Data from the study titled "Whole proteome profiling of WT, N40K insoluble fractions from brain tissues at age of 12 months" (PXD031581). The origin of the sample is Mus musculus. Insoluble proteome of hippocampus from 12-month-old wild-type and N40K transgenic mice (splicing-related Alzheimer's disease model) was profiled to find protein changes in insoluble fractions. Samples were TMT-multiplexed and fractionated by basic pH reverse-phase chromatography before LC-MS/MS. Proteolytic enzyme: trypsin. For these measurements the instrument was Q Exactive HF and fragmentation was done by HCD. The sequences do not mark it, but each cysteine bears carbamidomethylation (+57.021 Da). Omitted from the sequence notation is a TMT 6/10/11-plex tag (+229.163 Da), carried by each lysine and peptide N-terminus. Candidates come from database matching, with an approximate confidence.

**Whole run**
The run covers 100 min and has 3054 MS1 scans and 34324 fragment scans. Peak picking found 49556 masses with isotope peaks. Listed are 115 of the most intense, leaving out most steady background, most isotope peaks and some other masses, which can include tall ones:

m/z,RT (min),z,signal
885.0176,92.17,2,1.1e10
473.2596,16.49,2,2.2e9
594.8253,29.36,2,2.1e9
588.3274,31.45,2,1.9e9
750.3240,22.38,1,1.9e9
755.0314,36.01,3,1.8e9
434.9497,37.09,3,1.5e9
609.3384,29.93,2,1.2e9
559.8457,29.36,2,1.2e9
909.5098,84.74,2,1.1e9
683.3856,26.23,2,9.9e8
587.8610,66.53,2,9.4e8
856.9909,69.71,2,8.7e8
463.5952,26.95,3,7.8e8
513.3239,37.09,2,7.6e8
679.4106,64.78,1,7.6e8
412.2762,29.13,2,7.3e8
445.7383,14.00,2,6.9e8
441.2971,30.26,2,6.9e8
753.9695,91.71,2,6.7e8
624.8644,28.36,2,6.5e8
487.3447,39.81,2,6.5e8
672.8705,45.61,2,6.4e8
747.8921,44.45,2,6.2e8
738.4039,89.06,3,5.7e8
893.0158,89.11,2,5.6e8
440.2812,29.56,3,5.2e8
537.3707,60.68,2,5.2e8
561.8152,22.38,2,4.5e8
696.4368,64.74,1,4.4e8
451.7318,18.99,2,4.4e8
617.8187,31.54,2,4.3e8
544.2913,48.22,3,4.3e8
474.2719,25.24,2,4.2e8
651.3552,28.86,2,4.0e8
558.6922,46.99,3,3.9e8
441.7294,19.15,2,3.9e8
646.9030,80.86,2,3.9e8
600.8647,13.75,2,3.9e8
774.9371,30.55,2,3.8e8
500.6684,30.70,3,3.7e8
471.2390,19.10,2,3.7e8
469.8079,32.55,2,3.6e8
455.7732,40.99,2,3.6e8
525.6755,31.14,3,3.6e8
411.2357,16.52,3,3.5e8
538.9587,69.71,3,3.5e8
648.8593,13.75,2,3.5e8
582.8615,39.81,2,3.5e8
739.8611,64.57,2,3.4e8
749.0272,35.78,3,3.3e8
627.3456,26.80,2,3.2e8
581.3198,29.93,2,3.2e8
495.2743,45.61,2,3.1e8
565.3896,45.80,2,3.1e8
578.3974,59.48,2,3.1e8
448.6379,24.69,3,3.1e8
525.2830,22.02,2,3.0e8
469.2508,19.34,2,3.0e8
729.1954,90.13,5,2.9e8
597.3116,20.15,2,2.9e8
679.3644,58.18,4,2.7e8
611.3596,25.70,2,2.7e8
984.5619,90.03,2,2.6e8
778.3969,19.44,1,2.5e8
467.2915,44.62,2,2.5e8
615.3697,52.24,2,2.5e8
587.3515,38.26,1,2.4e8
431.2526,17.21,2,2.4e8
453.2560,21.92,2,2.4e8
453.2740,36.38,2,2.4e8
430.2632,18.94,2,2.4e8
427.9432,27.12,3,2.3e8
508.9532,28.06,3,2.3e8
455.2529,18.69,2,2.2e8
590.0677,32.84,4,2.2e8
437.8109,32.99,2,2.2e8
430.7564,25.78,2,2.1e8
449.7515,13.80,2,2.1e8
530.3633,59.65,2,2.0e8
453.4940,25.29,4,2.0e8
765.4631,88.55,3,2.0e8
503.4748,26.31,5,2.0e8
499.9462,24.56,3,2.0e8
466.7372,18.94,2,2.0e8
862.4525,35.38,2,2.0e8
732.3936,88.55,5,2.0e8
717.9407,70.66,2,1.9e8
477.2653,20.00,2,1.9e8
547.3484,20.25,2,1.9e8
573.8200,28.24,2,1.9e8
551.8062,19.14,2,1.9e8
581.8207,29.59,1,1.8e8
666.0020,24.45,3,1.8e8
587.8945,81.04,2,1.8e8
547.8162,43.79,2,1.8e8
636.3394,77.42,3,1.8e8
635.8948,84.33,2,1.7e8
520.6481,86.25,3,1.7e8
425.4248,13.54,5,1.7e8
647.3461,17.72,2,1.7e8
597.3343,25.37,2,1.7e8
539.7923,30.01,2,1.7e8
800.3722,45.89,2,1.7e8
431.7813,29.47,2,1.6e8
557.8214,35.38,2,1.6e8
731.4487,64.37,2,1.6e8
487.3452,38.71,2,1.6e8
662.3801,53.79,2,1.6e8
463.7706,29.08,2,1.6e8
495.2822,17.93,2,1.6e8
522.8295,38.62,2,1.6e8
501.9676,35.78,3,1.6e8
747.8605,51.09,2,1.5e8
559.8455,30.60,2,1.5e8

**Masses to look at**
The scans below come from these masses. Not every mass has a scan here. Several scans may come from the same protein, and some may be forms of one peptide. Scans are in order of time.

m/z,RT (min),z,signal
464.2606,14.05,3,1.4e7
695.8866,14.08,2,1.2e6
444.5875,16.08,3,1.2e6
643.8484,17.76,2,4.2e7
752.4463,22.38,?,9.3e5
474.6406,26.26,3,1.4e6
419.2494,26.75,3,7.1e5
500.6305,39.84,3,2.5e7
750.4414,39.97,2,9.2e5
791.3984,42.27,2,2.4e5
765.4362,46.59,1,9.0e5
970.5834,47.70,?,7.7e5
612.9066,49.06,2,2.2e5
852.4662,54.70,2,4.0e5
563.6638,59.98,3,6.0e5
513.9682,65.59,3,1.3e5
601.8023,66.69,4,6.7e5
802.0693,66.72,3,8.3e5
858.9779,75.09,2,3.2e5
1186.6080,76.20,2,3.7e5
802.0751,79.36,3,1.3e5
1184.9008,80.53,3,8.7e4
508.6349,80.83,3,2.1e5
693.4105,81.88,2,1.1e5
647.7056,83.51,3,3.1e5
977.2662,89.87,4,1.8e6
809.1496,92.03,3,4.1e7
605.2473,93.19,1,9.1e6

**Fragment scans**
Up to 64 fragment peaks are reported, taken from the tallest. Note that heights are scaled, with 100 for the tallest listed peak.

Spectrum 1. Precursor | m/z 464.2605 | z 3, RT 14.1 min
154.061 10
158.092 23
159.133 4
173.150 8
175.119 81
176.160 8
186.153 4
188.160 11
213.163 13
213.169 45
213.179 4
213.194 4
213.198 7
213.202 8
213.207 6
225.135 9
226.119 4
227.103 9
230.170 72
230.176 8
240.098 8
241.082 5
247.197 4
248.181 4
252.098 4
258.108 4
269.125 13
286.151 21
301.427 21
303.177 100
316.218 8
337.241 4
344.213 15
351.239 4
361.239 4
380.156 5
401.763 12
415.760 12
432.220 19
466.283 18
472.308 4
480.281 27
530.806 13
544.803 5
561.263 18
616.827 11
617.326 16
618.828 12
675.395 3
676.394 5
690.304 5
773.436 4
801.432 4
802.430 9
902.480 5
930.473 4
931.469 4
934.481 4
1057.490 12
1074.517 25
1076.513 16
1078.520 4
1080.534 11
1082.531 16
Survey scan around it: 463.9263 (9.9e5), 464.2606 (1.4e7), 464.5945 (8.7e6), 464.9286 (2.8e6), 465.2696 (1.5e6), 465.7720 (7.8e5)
Proposed sequence: NKEEEQR
Confidence: firm
Protein: Optic atrophy 3 protein homolog (Opa3, Q505D7)
Fragment assignments:
mz,ion
158.092,y1-NH3
175.119,y1
230.170,intact tag
286.151,y2-NH3
303.177,y2
316.218,a1
344.213,b1
351.239,b2++
415.760,b3++
432.220,y3
480.281,b4++
544.803,b5++
561.263,y4
690.304,y5

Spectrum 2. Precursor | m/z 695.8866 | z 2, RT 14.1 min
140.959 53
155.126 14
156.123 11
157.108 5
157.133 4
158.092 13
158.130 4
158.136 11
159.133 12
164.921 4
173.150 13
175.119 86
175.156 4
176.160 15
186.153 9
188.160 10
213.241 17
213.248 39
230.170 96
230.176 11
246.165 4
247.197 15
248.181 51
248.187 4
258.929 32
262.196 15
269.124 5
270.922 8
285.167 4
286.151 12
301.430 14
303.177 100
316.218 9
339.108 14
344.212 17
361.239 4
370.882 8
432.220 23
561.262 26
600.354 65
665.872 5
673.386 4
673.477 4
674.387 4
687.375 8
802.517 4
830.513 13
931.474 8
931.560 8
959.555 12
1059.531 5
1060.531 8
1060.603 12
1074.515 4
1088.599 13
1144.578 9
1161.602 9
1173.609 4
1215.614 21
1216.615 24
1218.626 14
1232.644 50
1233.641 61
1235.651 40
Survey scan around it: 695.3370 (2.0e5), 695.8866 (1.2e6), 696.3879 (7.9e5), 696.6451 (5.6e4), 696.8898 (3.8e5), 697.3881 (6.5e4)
The same neutral mass as scan 1, at another charge and at about the same time. Recurring here: that scan's b1, y1, y2, y3 and y4.
Proposed sequence: NKEEEQR
Confidence: firm
Protein: Optic atrophy 3 protein homolog (Opa3, Q505D7)
Fragment assignments:
mz,ion
157.108,y1-H2O
158.092,y1-NH3
175.119,y1
230.170,intact tag
285.167,y2-H2O
286.151,y2-NH3
303.177,y2
316.218,a1
344.212,b1
432.220,y3
561.262,y4
673.477,a2
687.375,precursor-NH3++
802.517,a3
830.513,b3
931.560,a4
959.555,b4
1060.603,a5
1088.599,b5

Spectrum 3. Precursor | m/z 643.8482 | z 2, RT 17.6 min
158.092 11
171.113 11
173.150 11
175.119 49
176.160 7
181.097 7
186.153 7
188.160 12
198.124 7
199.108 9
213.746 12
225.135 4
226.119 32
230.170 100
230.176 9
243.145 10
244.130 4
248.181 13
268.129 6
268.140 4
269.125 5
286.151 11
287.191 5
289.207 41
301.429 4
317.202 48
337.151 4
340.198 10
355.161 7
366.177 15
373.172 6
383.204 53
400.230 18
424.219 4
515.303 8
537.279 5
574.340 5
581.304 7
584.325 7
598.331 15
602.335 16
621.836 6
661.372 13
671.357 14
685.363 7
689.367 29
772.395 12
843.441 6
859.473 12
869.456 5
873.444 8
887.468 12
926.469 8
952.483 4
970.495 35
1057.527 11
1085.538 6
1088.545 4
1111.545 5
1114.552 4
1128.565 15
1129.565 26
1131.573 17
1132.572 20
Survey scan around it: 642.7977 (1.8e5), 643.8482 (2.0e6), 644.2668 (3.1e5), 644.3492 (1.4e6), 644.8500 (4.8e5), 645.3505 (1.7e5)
Proposed sequence: SPTSSPTPQR
Confidence: firm
Protein: Dynamin-1 (Dnm1, P39053)
Fragment assignments:
mz,ion
158.092,y1-NH3
171.113,int. PT-CO
175.119,y1
181.097,int. PT-H2O
198.124,int. PQ-CO
199.108,int. PT
226.119,int. PQ
230.170,intact tag
286.151,y2-NH3
289.207,a1
317.202,b1
373.172,int. PTSS
383.204,y3-NH3
400.230,y3
424.219,int. PTPQ
515.303,b3
574.340,a4
581.304,y5-NH3
584.325,b4-H2O
598.331,y5
602.335,b4
661.372,a5
671.357,b5-H2O
685.363,y6
689.367,b5
772.395,y7
859.473,a7
869.456,b7-H2O
873.444,y8
887.468,b7
952.483,y9-H2O
970.495,y9

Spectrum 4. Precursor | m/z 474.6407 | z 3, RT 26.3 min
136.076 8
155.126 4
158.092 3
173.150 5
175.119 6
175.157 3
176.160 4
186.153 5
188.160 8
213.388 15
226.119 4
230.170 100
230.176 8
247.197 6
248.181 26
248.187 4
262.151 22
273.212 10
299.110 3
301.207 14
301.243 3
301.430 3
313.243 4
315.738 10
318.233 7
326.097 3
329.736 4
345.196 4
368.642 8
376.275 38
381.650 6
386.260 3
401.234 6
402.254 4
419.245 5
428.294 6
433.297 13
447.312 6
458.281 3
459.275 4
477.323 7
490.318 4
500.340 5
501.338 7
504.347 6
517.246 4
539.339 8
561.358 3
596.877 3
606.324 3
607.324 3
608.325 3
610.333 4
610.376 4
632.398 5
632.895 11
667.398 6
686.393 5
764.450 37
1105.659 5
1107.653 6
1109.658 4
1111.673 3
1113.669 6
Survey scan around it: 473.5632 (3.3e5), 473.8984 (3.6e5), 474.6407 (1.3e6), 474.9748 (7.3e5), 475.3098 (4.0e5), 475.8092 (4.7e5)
Proposed sequence: AKPGAYK
Confidence: firm
Protein: BOS complex subunit NOMO1 (Nomo1, Q6GQT9)
Fragment assignments:
mz,ion
136.076,imm. Y
226.119,int. PGA
230.170,intact tag
273.212,a1
301.207,b1
329.736,b2++
376.275,y1
539.339,y2
561.358,y6++
610.376,y3
667.398,y4
764.450,y5

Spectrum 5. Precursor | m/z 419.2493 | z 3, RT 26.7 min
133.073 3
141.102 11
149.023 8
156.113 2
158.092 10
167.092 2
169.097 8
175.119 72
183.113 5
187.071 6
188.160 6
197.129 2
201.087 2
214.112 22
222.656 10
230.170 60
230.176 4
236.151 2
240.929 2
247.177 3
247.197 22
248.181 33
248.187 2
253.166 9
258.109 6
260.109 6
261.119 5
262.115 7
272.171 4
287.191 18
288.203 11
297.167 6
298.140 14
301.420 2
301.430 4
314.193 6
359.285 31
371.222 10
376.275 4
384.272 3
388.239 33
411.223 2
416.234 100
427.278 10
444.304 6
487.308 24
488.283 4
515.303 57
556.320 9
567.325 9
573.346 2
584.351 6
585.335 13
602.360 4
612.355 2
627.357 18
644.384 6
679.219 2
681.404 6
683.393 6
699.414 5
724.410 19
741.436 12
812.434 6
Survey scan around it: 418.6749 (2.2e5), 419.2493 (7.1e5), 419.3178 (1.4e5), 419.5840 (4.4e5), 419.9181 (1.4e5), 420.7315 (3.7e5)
Proposed sequence: GEVPAELRR
Confidence: firm
Protein: NSFL1 cofactor p47 (Nsfl1c, Q9CZ44)
Fragment assignments:
mz,ion
141.102,int. PA-CO
158.092,y1-NH3
169.097,int. PA
175.119,y1
197.129,int. VP
201.087,int. AE
222.656,y3++
230.170,intact tag
287.191,b1
298.140,int. PAE
314.193,y2-NH3
371.222,y6++
388.239,a2
411.223,int. PAEL
416.234,b2
427.278,y3-NH3
444.304,y3
487.308,a3
515.303,b3
556.320,y4-NH3
567.325,int. PAELR
573.346,y4
612.355,b4
627.357,y5-NH3
644.384,y5
683.393,b5
724.410,y6-NH3
741.436,y6
812.434,b6

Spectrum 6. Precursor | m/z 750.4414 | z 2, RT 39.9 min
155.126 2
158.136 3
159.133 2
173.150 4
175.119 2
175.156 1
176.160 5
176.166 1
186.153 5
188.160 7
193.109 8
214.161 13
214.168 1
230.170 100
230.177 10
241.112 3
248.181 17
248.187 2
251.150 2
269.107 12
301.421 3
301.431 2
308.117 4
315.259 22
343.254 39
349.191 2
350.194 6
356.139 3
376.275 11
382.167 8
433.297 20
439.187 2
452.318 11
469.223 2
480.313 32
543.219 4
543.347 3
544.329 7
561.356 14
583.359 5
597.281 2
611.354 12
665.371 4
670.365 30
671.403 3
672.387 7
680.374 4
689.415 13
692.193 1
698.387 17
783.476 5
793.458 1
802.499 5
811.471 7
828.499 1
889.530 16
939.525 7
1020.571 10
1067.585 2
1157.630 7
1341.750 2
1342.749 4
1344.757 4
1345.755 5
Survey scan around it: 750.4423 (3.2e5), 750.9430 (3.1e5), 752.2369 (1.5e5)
Proposed sequence: LHMSLQQGK
Confidence: firm
Protein: BAR/IMD domain-containing adapter protein 2 (Baiap2, Q8BKX1)
Fragment assignments:
mz,ion
230.170,intact tag
241.112,int. HM-CO
269.107,int. HM
315.259,a1
343.254,b1
356.139,int. HMS
376.275,y1
433.297,y2
452.318,a2
469.223,int. HMSL
480.313,b2
543.347,y3-H2O
544.329,y3-NH3
561.356,y3
583.359,a3
611.354,b3
671.403,y4-H2O
672.387,y4-NH3
680.374,b4-H2O
689.415,y4
698.387,b4
783.476,a5
793.458,b5-H2O
802.499,y5
811.471,b5
889.530,y6
939.525,b6
1020.571,y7
1067.585,b7
1157.630,y8

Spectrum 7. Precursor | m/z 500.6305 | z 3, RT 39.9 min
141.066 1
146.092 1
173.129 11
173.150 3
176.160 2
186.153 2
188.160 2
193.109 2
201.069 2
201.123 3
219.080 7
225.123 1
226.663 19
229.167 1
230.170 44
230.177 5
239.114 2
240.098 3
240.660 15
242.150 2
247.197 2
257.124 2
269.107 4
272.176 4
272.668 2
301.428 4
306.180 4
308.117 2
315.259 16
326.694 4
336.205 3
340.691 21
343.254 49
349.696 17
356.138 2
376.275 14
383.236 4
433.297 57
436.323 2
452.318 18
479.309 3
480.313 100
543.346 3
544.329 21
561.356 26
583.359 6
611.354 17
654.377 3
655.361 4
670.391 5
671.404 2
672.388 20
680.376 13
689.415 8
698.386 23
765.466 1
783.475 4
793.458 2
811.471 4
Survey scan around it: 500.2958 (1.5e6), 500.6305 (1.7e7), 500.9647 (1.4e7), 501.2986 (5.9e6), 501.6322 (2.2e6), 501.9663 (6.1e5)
The same neutral mass as scan 6, in a different charge state and at about the same time. The peaks in common include scan 6's b2, b3, b4, b5, y1, y2, y3 and y4.
Proposed sequence: LHMSLQQGK
Confidence: firm
Protein: BAR/IMD domain-containing adapter protein 2 (Baiap2, Q8BKX1)
Fragment assignments:
mz,ion
173.129,int. SL-CO
201.069,int. MS-H2O
201.123,int. SL
219.080,int. MS
230.170,intact tag
240.660,b2++
242.150,int. LQ
257.124,int. QQ
269.107,int. HM
272.668,y3-NH3++
306.180,b3++
315.259,a1
340.691,b4-H2O++
343.254,b1
349.696,b4++
356.138,int. HMS
376.275,y1
433.297,y2
452.318,a2
480.313,b2
543.346,y3-H2O
544.329,y3-NH3
561.356,y3
583.359,a3
611.354,b3
670.391,a4
671.404,y4-H2O
672.388,y4-NH3
680.376,b4-H2O
689.415,y4
698.386,b4
783.475,a5
793.458,b5-H2O
811.471,b5

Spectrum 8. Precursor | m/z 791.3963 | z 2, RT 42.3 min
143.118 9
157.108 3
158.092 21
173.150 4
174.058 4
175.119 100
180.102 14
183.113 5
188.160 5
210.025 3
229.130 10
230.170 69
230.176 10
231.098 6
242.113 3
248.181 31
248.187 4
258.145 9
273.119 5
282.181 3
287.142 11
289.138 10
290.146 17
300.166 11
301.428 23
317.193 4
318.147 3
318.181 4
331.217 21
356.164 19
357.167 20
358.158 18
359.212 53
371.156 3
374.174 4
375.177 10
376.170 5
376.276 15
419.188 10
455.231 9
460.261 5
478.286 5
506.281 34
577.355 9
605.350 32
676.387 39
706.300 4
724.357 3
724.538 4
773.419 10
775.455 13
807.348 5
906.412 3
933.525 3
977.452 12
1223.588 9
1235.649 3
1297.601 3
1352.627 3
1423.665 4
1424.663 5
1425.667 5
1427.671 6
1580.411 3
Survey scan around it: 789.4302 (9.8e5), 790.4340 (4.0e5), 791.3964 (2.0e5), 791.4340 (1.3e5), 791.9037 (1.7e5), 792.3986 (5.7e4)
Proposed sequence: EFVAVTGTEEDR
Confidence: good
Protein: NSFL1 cofactor p47 (Nsfl1c, Q9CZ44)
Fragment assignments:
mz,ion
157.108,y1-H2O
158.092,y1-NH3
175.119,y1
230.170,intact tag
231.098,int. TE
258.145,int. VTG
273.119,y2-NH3
290.146,y2
318.181,int. FVA
331.217,a1
359.212,b1
419.188,y3
478.286,a2
506.281,b2
577.355,a3
605.350,b3
676.387,b4
706.300,y6
775.455,b5
807.348,y7
906.412,y8
933.525,b7
977.452,y9
1223.588,y11

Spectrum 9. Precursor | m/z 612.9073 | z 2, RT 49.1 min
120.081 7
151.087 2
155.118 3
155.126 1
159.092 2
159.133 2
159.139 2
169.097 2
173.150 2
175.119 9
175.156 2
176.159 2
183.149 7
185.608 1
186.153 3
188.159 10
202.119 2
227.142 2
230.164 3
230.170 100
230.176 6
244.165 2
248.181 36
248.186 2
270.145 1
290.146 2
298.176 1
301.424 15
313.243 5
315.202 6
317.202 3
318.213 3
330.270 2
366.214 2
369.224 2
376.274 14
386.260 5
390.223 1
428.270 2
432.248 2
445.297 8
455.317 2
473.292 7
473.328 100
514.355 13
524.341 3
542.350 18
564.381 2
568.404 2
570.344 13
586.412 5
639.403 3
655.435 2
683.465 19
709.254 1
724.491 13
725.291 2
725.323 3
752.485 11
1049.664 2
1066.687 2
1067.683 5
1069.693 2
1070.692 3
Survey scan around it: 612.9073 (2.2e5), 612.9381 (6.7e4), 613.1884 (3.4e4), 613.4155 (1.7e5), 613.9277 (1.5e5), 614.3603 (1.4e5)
Proposed sequence: LAQIPPK
Confidence: good
Protein: Protein PALS1 (Pals1, Q9JLB2)
Fragment assignments:
mz,ion
230.170,intact tag
376.274,y1
455.317,y2-H2O
473.328,y2
514.355,a3
524.341,b3-H2O
542.350,b3
655.435,b4
683.465,y4
724.491,a5
752.485,b5

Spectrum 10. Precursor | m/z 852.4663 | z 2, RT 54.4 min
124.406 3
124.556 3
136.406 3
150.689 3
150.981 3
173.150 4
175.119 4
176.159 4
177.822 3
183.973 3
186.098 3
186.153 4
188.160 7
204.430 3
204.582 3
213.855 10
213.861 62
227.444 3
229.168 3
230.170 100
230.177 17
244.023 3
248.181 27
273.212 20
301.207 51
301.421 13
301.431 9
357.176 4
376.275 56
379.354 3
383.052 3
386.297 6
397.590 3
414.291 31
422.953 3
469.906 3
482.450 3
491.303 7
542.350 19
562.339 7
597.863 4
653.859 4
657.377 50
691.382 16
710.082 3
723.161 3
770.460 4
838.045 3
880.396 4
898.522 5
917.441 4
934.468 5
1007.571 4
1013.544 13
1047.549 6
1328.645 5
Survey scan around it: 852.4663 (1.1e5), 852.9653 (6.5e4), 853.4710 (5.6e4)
Proposed sequence: ALQDLQDEADK
Confidence: firm
Protein: Cilia- and flagella-associated protein 53 (Cfap53, Q9D439)
Fragment assignments:
mz,ion
230.170,intact tag
273.212,a1
301.207,b1
357.176,int. LQD
376.275,y1
386.297,a2
414.291,b2
491.303,y2
542.350,b3
562.339,y3
657.377,b4
691.382,y4
770.460,b5
898.522,b6
917.441,y6-NH3
934.468,y6
1013.544,b7
1047.549,y7
1328.645,b10

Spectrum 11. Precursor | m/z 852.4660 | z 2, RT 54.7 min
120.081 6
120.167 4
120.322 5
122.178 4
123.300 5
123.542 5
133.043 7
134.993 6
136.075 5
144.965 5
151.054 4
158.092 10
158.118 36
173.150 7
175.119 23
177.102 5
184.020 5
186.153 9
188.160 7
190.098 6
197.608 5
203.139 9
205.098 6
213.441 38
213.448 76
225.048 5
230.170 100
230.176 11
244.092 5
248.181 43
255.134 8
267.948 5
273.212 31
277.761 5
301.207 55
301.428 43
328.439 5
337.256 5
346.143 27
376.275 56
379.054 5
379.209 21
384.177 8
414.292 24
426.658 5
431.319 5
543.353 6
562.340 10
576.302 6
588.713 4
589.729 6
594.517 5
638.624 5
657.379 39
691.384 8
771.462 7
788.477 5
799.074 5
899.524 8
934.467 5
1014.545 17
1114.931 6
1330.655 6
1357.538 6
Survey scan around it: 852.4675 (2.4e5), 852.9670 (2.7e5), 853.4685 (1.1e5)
The same precursor as scan 10 and at about the same time. The peaks in common include scan 10's b1, b2, b4, y1, y3, y4 and y6.
Proposed sequence: ALQDLQDEADK
Confidence: firm
Protein: Cilia- and flagella-associated protein 53 (Cfap53, Q9D439)
Fragment assignments:
mz,ion
230.170,intact tag
273.212,a1
301.207,b1
376.275,y1
414.292,b2
562.340,y3
657.379,b4
691.384,y4
934.467,y6

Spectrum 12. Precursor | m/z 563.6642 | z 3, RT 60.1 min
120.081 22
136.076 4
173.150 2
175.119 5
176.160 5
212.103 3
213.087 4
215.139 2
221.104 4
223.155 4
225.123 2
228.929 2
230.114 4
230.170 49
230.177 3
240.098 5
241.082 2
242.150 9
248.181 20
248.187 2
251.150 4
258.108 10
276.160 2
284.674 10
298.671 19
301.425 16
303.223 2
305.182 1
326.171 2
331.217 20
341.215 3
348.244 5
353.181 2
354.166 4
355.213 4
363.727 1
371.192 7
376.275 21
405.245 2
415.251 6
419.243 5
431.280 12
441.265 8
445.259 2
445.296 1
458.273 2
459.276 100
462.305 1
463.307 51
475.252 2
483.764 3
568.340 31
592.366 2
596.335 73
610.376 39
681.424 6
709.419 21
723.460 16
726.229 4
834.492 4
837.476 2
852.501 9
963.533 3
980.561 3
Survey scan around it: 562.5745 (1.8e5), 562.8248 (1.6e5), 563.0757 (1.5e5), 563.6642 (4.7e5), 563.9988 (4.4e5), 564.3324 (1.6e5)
Proposed sequence: TQHLQELFSK
Confidence: firm
Protein: Probable ATP-dependent RNA helicase DDX20 (Ddx20, Q9JJY4)
Fragment assignments:
mz,ion
120.081,imm. F
223.155,int. HL-CO
230.114,int. QE-CO
230.170,intact tag
240.098,int. QE-H2O
242.150,int. LQ
251.150,int. HL
258.108,int. QE
298.671,b3++
303.223,a1
331.217,b1
353.181,int. LQE-H2O
355.213,b4++
371.192,int. LQE
376.275,y1
419.243,b5++
431.280,a2
441.265,b2-H2O
445.296,y2-H2O
459.276,b2
463.307,y2
475.252,b6-NH3++
483.764,b6++
568.340,a3
592.366,y3-H2O
596.335,b3
610.376,y3
681.424,a4
709.419,b4
723.460,y4
834.492,y5-H2O
837.476,b5
852.501,y5
963.533,y6-NH3
980.561,y6

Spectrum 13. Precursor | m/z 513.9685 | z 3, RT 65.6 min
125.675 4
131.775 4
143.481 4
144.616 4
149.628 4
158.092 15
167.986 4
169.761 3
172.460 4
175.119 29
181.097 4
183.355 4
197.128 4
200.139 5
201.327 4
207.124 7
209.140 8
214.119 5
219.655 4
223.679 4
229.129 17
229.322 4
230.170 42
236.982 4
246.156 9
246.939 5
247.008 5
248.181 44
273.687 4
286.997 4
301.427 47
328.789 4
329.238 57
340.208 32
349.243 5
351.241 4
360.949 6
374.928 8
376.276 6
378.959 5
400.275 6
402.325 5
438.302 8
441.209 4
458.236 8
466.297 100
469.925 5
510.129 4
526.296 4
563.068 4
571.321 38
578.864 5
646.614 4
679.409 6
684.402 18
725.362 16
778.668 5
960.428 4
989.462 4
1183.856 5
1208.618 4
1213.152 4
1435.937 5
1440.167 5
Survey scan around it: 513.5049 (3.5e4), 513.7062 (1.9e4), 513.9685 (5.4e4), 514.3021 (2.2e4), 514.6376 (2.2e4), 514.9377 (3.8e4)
Proposed sequence: VHVNLLLM[+15.9949]EAR
Confidence: good
Protein: Sestrin-3 (Sesn3, Q9CYP7)
Fragment assignments:
mz,ion
158.092,y1-NH3
175.119,y1
229.129,y2-NH3
230.170,intact tag
246.156,y2
329.238,b1
340.208,b4++
438.302,a2
458.236,y4-CH4SO
466.297,b2
571.321,y5-CH4SO
679.409,b4
684.402,y6-CH4SO

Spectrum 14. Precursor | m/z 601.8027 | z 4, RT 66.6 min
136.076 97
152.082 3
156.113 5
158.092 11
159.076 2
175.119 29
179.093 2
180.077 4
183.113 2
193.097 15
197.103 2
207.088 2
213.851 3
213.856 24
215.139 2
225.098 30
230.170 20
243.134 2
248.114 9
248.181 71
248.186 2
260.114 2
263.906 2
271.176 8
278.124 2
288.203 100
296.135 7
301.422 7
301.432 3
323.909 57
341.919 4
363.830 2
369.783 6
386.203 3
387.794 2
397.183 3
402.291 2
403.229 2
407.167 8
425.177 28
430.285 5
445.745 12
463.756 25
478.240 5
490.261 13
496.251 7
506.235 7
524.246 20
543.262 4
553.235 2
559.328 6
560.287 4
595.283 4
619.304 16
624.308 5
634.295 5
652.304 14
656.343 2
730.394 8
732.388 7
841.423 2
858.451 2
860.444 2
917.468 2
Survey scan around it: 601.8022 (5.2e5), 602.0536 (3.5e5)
Proposed sequence: HSAEVAGYQDSIGQLESDLR
Confidence: good
Protein: Alpha-internexin (Ina, P46660)
Fragment assignments:
mz,ion
136.076,imm. Y
158.092,y1-NH3
175.119,y1
230.170,intact tag
271.176,y2-NH3
288.203,y2
386.203,y3-NH3
403.229,y3
490.261,y4
619.304,y5
732.388,y6
860.444,y7
917.468,y8

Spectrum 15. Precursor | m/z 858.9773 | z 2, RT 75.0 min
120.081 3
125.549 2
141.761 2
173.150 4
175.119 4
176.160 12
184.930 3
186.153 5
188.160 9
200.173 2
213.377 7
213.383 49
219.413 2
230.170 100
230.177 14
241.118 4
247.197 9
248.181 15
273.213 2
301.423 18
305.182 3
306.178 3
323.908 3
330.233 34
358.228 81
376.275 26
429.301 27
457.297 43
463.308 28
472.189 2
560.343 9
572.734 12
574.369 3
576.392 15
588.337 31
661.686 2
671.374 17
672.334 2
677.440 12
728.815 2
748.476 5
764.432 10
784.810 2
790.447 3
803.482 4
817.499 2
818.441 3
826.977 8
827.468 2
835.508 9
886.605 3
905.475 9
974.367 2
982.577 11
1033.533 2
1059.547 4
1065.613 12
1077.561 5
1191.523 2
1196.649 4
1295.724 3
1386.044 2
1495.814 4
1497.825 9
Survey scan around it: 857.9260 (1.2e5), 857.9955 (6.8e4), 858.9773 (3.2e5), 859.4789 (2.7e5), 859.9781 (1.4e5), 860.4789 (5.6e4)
Proposed sequence: QVMM[+15.9949]FSATLSK
Confidence: firm
Protein: Spliceosome RNA helicase Ddx39b (Ddx39b, Q9Z1N5)
Fragment assignments:
mz,ion
120.081,imm. F
230.170,intact tag
330.233,a1
358.228,b1
376.275,y1
429.301,a2
457.297,b2
463.308,y2
560.343,a3
576.392,y3
588.337,b3
671.374,b4-CH4SO
677.440,y4
748.476,y5
817.499,y6-H2O
818.441,b5-CH4SO
826.977,precursor-CH4SO++
835.508,y6
905.475,b6-CH4SO
982.577,y7
1065.613,y8-CH4SO
1077.561,b8-CH4SO
1196.649,y9-CH4SO
1295.724,y10-CH4SO

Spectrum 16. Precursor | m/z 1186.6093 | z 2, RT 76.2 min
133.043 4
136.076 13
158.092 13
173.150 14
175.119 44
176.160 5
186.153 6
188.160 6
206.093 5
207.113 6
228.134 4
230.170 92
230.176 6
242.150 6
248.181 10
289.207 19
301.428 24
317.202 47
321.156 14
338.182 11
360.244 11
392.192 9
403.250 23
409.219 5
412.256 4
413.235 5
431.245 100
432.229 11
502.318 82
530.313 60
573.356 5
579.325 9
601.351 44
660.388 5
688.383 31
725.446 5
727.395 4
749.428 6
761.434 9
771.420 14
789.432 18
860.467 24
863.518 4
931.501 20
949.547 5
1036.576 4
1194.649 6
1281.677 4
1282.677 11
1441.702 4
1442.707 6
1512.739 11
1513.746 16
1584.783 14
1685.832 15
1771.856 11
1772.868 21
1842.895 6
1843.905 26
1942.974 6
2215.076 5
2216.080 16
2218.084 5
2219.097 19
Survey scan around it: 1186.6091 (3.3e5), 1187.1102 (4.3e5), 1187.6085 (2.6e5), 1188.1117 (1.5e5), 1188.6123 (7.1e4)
Proposed sequence: SNVASTAACSSASSLGLGLAYR
Confidence: firm
Protein: Alpha-internexin (Ina, P46660)
Fragment assignments:
mz,ion
133.043,imm. C(cam)
136.076,imm. Y
158.092,y1-NH3
175.119,y1
228.134,int. GLG
230.170,intact tag
242.150,int. GLA
289.207,a1
317.202,b1
321.156,y2-NH3
338.182,y2
392.192,y3-NH3
403.250,a2
409.219,y3
413.235,b2-H2O
431.245,b2
502.318,a3
530.313,b3
573.356,a4
579.325,y5
601.351,b4
660.388,a5
688.383,b5
749.428,y7
761.434,a6
771.420,b6-H2O
789.432,b6
860.467,b7
931.501,b8
949.547,y9
1036.576,y10
1194.649,y12
1281.677,y13
1441.702,y14
1442.707,y14 isotope
1512.739,y15
1513.746,y15 isotope
1771.856,y18
1772.868,y18 isotope
1842.895,y19

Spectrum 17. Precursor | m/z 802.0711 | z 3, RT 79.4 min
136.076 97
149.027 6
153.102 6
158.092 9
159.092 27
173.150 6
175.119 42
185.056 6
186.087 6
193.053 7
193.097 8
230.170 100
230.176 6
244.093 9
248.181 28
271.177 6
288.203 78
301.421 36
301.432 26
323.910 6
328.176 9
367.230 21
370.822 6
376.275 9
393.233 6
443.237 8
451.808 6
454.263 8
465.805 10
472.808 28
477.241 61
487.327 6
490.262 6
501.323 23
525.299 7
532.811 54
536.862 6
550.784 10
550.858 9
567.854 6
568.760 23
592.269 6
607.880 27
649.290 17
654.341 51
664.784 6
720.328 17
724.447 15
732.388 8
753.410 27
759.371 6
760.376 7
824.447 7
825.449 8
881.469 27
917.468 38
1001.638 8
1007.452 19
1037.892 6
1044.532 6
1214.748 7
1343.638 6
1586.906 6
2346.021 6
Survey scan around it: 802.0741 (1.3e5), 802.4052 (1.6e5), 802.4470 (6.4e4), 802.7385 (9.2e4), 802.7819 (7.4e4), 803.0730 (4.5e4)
The same neutral mass as scan 14, in a different charge state, but 13 min later. Recurring here: that scan's y1, y2, y4, y6 and y8.
Proposed sequence: HSAEVAGYQDSIGQLESDLR
Confidence: firm
Protein: Alpha-internexin (Ina, P46660)
Fragment assignments:
mz,ion
136.076,imm. Y
158.092,y1-NH3
175.119,y1
230.170,intact tag
271.177,y2-NH3
288.203,y2
367.230,b1
454.263,b2
490.262,y4
525.299,b3
550.784,y10-NH3++
654.341,b4
732.388,y6
753.410,b5
824.447,b6
881.469,b7
917.468,y8
1044.532,b8
1343.638,y12-NH3

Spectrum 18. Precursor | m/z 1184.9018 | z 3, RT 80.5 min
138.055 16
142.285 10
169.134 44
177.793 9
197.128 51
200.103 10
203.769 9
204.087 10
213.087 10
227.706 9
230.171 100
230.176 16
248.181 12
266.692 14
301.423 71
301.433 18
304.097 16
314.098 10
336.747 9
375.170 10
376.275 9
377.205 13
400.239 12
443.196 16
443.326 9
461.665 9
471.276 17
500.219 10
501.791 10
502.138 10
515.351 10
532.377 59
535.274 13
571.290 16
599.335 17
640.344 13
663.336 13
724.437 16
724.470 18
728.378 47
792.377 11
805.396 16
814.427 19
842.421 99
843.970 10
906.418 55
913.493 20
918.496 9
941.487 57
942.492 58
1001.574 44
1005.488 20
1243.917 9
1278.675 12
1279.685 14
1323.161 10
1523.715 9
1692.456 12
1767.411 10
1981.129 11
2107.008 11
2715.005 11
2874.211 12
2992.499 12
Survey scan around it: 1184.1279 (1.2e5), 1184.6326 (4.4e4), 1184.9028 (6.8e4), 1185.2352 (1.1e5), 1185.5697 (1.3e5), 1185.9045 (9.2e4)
Proposed sequence: M[+15.9949]SAQENVPVMN[+0.9840]GVAGPDSEDYNPWADRK
Confidence: tentative
Next best: M[+15.9949]SAQENVPVMNGVAGPDSEDYNPWADRK as its M+1 isotope [speculative]
Protein: BAR/IMD domain-containing adapter protein 2 (Baiap2, Q8BKX1)
Fragment assignments under the best match:
mz,ion
230.171,intact tag
266.692,y2++
304.097,int. MN[+0.9840]G
376.275,y1
377.205,b1
400.239,b2-CH4SO
443.196,int. PVMN[+0.9840]
471.276,b3-CH4SO
500.219,int. PVMN[+0.9840]G
515.351,y2-NH3
532.377,y2
535.274,b3
599.335,b4-CH4SO
663.336,b4
728.378,b5-CH4SO
792.377,b5
805.396,y11++
842.421,b6-CH4SO
906.418,b6
941.487,b7-CH4SO
942.492,b7-CH4SO isotope
1001.574,y6
1005.488,b7
1278.675,y8
1279.685,y8 isotope

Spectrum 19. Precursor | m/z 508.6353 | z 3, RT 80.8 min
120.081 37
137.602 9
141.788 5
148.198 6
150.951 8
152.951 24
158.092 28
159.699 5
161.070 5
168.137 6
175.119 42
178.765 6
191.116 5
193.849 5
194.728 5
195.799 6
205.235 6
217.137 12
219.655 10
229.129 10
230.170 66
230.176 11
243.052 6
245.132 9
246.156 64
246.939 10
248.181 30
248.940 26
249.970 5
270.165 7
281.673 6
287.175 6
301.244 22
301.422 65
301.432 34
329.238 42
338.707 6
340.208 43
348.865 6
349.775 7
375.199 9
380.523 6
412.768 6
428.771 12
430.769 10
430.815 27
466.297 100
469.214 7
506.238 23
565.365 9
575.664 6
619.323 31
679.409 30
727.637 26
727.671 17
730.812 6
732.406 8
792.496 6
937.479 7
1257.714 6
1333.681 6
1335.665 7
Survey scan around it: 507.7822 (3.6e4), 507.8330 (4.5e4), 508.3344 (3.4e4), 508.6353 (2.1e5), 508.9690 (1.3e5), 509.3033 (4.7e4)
Compared with scan 13, this peptide measures about 16.00 Da lighter. Recurring here: scan 13's b1, b2, b4, b4++, y1 and y2.
Proposed sequence: VHVNLLLMEAR
Confidence: firm
Protein: Sestrin-3 (Sesn3, Q9CYP7)
Fragment assignments:
mz,ion
158.092,y1-NH3
175.119,y1
217.137,int. LM-CO
229.129,y2-NH3
230.170,intact tag
245.132,int. LM
246.156,y2
301.244,a1
329.238,b1
340.208,b4++
375.199,y3
466.297,b2
506.238,y4
565.365,b3
619.323,y5
679.409,b4
732.406,y6
792.496,b5

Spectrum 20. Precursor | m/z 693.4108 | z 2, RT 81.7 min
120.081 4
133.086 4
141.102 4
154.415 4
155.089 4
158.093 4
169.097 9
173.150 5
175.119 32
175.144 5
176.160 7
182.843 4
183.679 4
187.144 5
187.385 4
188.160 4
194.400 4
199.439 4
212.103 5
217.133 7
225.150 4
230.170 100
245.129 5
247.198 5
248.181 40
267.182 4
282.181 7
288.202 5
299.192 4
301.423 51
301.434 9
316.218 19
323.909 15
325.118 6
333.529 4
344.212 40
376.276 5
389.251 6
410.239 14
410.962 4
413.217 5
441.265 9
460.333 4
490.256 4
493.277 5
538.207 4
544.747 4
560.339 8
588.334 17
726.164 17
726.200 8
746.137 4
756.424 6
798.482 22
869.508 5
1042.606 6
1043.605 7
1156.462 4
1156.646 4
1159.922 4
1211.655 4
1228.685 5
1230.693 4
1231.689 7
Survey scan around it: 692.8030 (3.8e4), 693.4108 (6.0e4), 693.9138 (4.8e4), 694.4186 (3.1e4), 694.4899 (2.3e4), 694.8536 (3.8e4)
Proposed sequence: NPFPALQTLR
Confidence: firm
Protein: Bridge-like lipid transfer protein family member 2 (Bltp2, Q5SYL3)
Fragment assignments:
mz,ion
120.081,imm. F
158.093,y1-NH3
175.119,y1
230.170,intact tag
282.181,int. PAL
288.202,y2
316.218,a1
344.212,b1
389.251,y3
410.239,int. PALQ
413.217,int. PFPA
441.265,b2
560.339,a3
588.334,b3
756.424,b5
798.482,y7
869.508,b6
1042.606,y9
1043.605,y9 isotope

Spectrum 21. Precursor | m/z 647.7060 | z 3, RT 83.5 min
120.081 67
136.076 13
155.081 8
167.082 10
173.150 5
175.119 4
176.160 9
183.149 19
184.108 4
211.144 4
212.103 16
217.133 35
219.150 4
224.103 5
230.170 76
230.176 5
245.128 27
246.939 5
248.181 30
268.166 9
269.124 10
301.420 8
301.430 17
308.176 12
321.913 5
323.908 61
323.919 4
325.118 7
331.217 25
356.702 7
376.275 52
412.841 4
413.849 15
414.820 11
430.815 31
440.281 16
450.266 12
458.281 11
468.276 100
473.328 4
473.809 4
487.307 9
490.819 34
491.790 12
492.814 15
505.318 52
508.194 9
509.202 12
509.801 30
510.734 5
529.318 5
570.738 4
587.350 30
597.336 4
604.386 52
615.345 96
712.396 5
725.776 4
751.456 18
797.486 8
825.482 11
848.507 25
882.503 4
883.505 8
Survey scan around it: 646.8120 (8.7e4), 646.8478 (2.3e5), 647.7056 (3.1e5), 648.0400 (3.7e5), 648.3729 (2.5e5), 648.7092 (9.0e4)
Proposed sequence: THFPLGPNPFVEK
Confidence: firm
Protein: Calpain-7 (Capn7, Q9R1S8)
Fragment assignments:
mz,ion
120.081,imm. F
155.081,int. GP
183.149,int. PL-CO
184.108,int. PN-CO
211.144,int. PL
212.103,int. PN
217.133,int. FP-CO
230.170,intact tag
245.128,int. FP
268.166,int. PLG
269.124,int. GPN
308.176,b3++
331.217,b1
356.702,b4++
376.275,y1
440.281,a2
450.266,b2-H2O
468.276,b2
487.307,y2-H2O
505.318,y2
587.350,a3
597.336,b3-H2O
604.386,y3
615.345,b3
712.396,b4
751.456,y4
797.486,a5
825.482,b5
848.507,y5
882.503,b6

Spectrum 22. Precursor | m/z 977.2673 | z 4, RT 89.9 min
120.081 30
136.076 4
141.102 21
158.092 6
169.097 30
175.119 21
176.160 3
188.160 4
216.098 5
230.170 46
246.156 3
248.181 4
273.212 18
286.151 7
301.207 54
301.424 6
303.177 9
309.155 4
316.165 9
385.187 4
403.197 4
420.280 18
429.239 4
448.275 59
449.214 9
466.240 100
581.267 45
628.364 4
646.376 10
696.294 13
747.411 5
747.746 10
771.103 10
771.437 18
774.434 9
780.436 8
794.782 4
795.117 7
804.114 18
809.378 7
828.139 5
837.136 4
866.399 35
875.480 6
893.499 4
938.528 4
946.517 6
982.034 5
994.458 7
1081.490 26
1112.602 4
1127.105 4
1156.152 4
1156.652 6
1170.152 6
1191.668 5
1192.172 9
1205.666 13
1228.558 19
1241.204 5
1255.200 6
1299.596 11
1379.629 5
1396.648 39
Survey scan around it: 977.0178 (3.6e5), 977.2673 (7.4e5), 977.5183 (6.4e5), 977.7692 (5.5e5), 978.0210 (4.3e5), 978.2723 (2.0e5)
Proposed sequence: AFPTQTAGTFKQRPYSVAVPAFSQGLDDYGAR as its M+1 isotope
Confidence: firm
Protein: BAR/IMD domain-containing adapter protein 2 (Baiap2, Q8BKX1)
Fragment assignments:
mz,ion
120.081,imm. F
136.076,imm. Y
141.102,int. PA-CO
158.092,y1-NH3
169.097,int. PA
175.119,y1
216.098,int. SQ
230.170,intact tag
246.156,y2
273.212,a1
286.151,y3-NH3
301.207,b1
303.177,y3
316.165,int. PAF
403.197,int. PAFS
420.280,a2
448.275,b2
449.214,y4-NH3
466.240,y4
581.267,y5
628.364,b4-H2O
646.376,b4
696.294,y6
747.411,b16+++
747.746,b16+++ isotope
774.434,b5
780.436,b17+++
804.114,b18+++
809.378,y7
837.136,b19+++
866.399,y8
875.480,b6
938.528,b13-NH3++
946.517,b7
994.458,y9
1081.490,y10
1170.152,b17++
1205.666,b18++
1228.558,y11
1255.200,b19++
1299.596,y12
1379.629,y13-NH3
1396.648,y13

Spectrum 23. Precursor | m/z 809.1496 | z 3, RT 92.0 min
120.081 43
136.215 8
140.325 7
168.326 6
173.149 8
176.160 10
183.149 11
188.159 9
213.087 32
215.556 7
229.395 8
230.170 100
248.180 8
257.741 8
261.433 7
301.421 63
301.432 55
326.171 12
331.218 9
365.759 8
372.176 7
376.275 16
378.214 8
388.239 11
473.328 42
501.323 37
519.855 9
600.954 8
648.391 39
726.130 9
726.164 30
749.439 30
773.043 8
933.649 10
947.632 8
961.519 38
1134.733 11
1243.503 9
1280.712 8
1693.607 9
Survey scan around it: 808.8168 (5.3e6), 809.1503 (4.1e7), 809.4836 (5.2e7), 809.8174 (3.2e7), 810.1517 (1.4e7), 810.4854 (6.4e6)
Proposed sequence: TGLFTPDLAFEATVKK
Confidence: firm
Protein: a variant or close relative of Dynamin-1 (Dnm1, P39053)
Fragment assignments:
mz,ion
120.081,imm. F
230.170,intact tag
326.171,int. PDL
331.218,b1
376.275,y1
388.239,b2
473.328,a3
501.323,b3
648.391,b4
749.439,b5
933.649,y4
961.519,b7

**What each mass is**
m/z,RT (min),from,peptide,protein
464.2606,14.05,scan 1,NKEEEQR,Opa3
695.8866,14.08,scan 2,NKEEEQR,Opa3
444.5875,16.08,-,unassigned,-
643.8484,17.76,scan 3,SPTSSPTPQR,Dnm1
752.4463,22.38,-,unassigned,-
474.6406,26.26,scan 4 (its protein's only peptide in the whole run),AKPGAYK,Nomo1 (rests on one peptide)
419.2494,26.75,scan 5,GEVPAELRR,Nsfl1c
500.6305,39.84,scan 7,LHMSLQQGK,Baiap2
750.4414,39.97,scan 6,LHMSLQQGK,Baiap2
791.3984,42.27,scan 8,EFVAVTGTEEDR,Nsfl1c
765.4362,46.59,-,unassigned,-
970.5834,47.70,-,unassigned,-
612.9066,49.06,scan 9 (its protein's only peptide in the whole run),LAQIPPK,Pals1 (rests on one peptide)
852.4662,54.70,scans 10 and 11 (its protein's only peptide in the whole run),ALQDLQDEADK,Cfap53 (rests on one peptide)
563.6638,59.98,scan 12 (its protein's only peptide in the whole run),TQHLQELFSK,Ddx20 (rests on one peptide)
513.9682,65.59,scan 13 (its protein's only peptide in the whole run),VHVNLLLM[+15.9949]EAR,Sesn3 (rests on one peptide)
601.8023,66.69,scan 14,HSAEVAGYQDSIGQLESDLR,Ina
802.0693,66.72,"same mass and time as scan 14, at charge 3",HSAEVAGYQDSIGQLESDLR,Ina
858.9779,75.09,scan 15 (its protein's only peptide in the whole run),QVMM[+15.9949]FSATLSK,Ddx39b (rests on one peptide)
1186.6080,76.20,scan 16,SNVASTAACSSASSLGLGLAYR,Ina
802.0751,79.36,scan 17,HSAEVAGYQDSIGQLESDLR,Ina
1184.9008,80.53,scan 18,M[+15.9949]SAQENVPVMN[+0.9840]GVAGPDSEDYNPWADRK (modification uncertain),Baiap2
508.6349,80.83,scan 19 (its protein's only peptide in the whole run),VHVNLLLMEAR,Sesn3 (rests on one peptide)
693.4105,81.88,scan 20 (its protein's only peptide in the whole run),NPFPALQTLR,Bltp2 (rests on one peptide)
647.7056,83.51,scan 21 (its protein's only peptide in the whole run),THFPLGPNPFVEK,Capn7 (rests on one peptide)
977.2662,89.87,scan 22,AFPTQTAGTFKQRPYSVAVPAFSQGLDDYGAR as its M+1 isotope,Baiap2
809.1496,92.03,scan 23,TGLFTPDLAFEATVKK,a variant or close relative of Dnm1
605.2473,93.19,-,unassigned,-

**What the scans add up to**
- Scans 3 and 23: 2 peptides of Dynamin-1 (Dnm1, P39053) or of its close relatives.
- Scans 5 and 8: 2 peptides of NSFL1 cofactor p47 (Nsfl1c, Q9CZ44). These scans cover residues 11-22 and 216-224 of its 370 residues.
- Scans 6, 7, 18 and 22: 3 peptides of BAR/IMD domain-containing adapter protein 2 (Baiap2, Q8BKX1). These scans cover residues 291-318, 444-452 and 478-509 of its 535 residues.
- Scans 14, 16 and 17: 2 peptides of Alpha-internexin (Ina, P46660). These scans cover residues 46-67 and 347-366 of its 501 residues.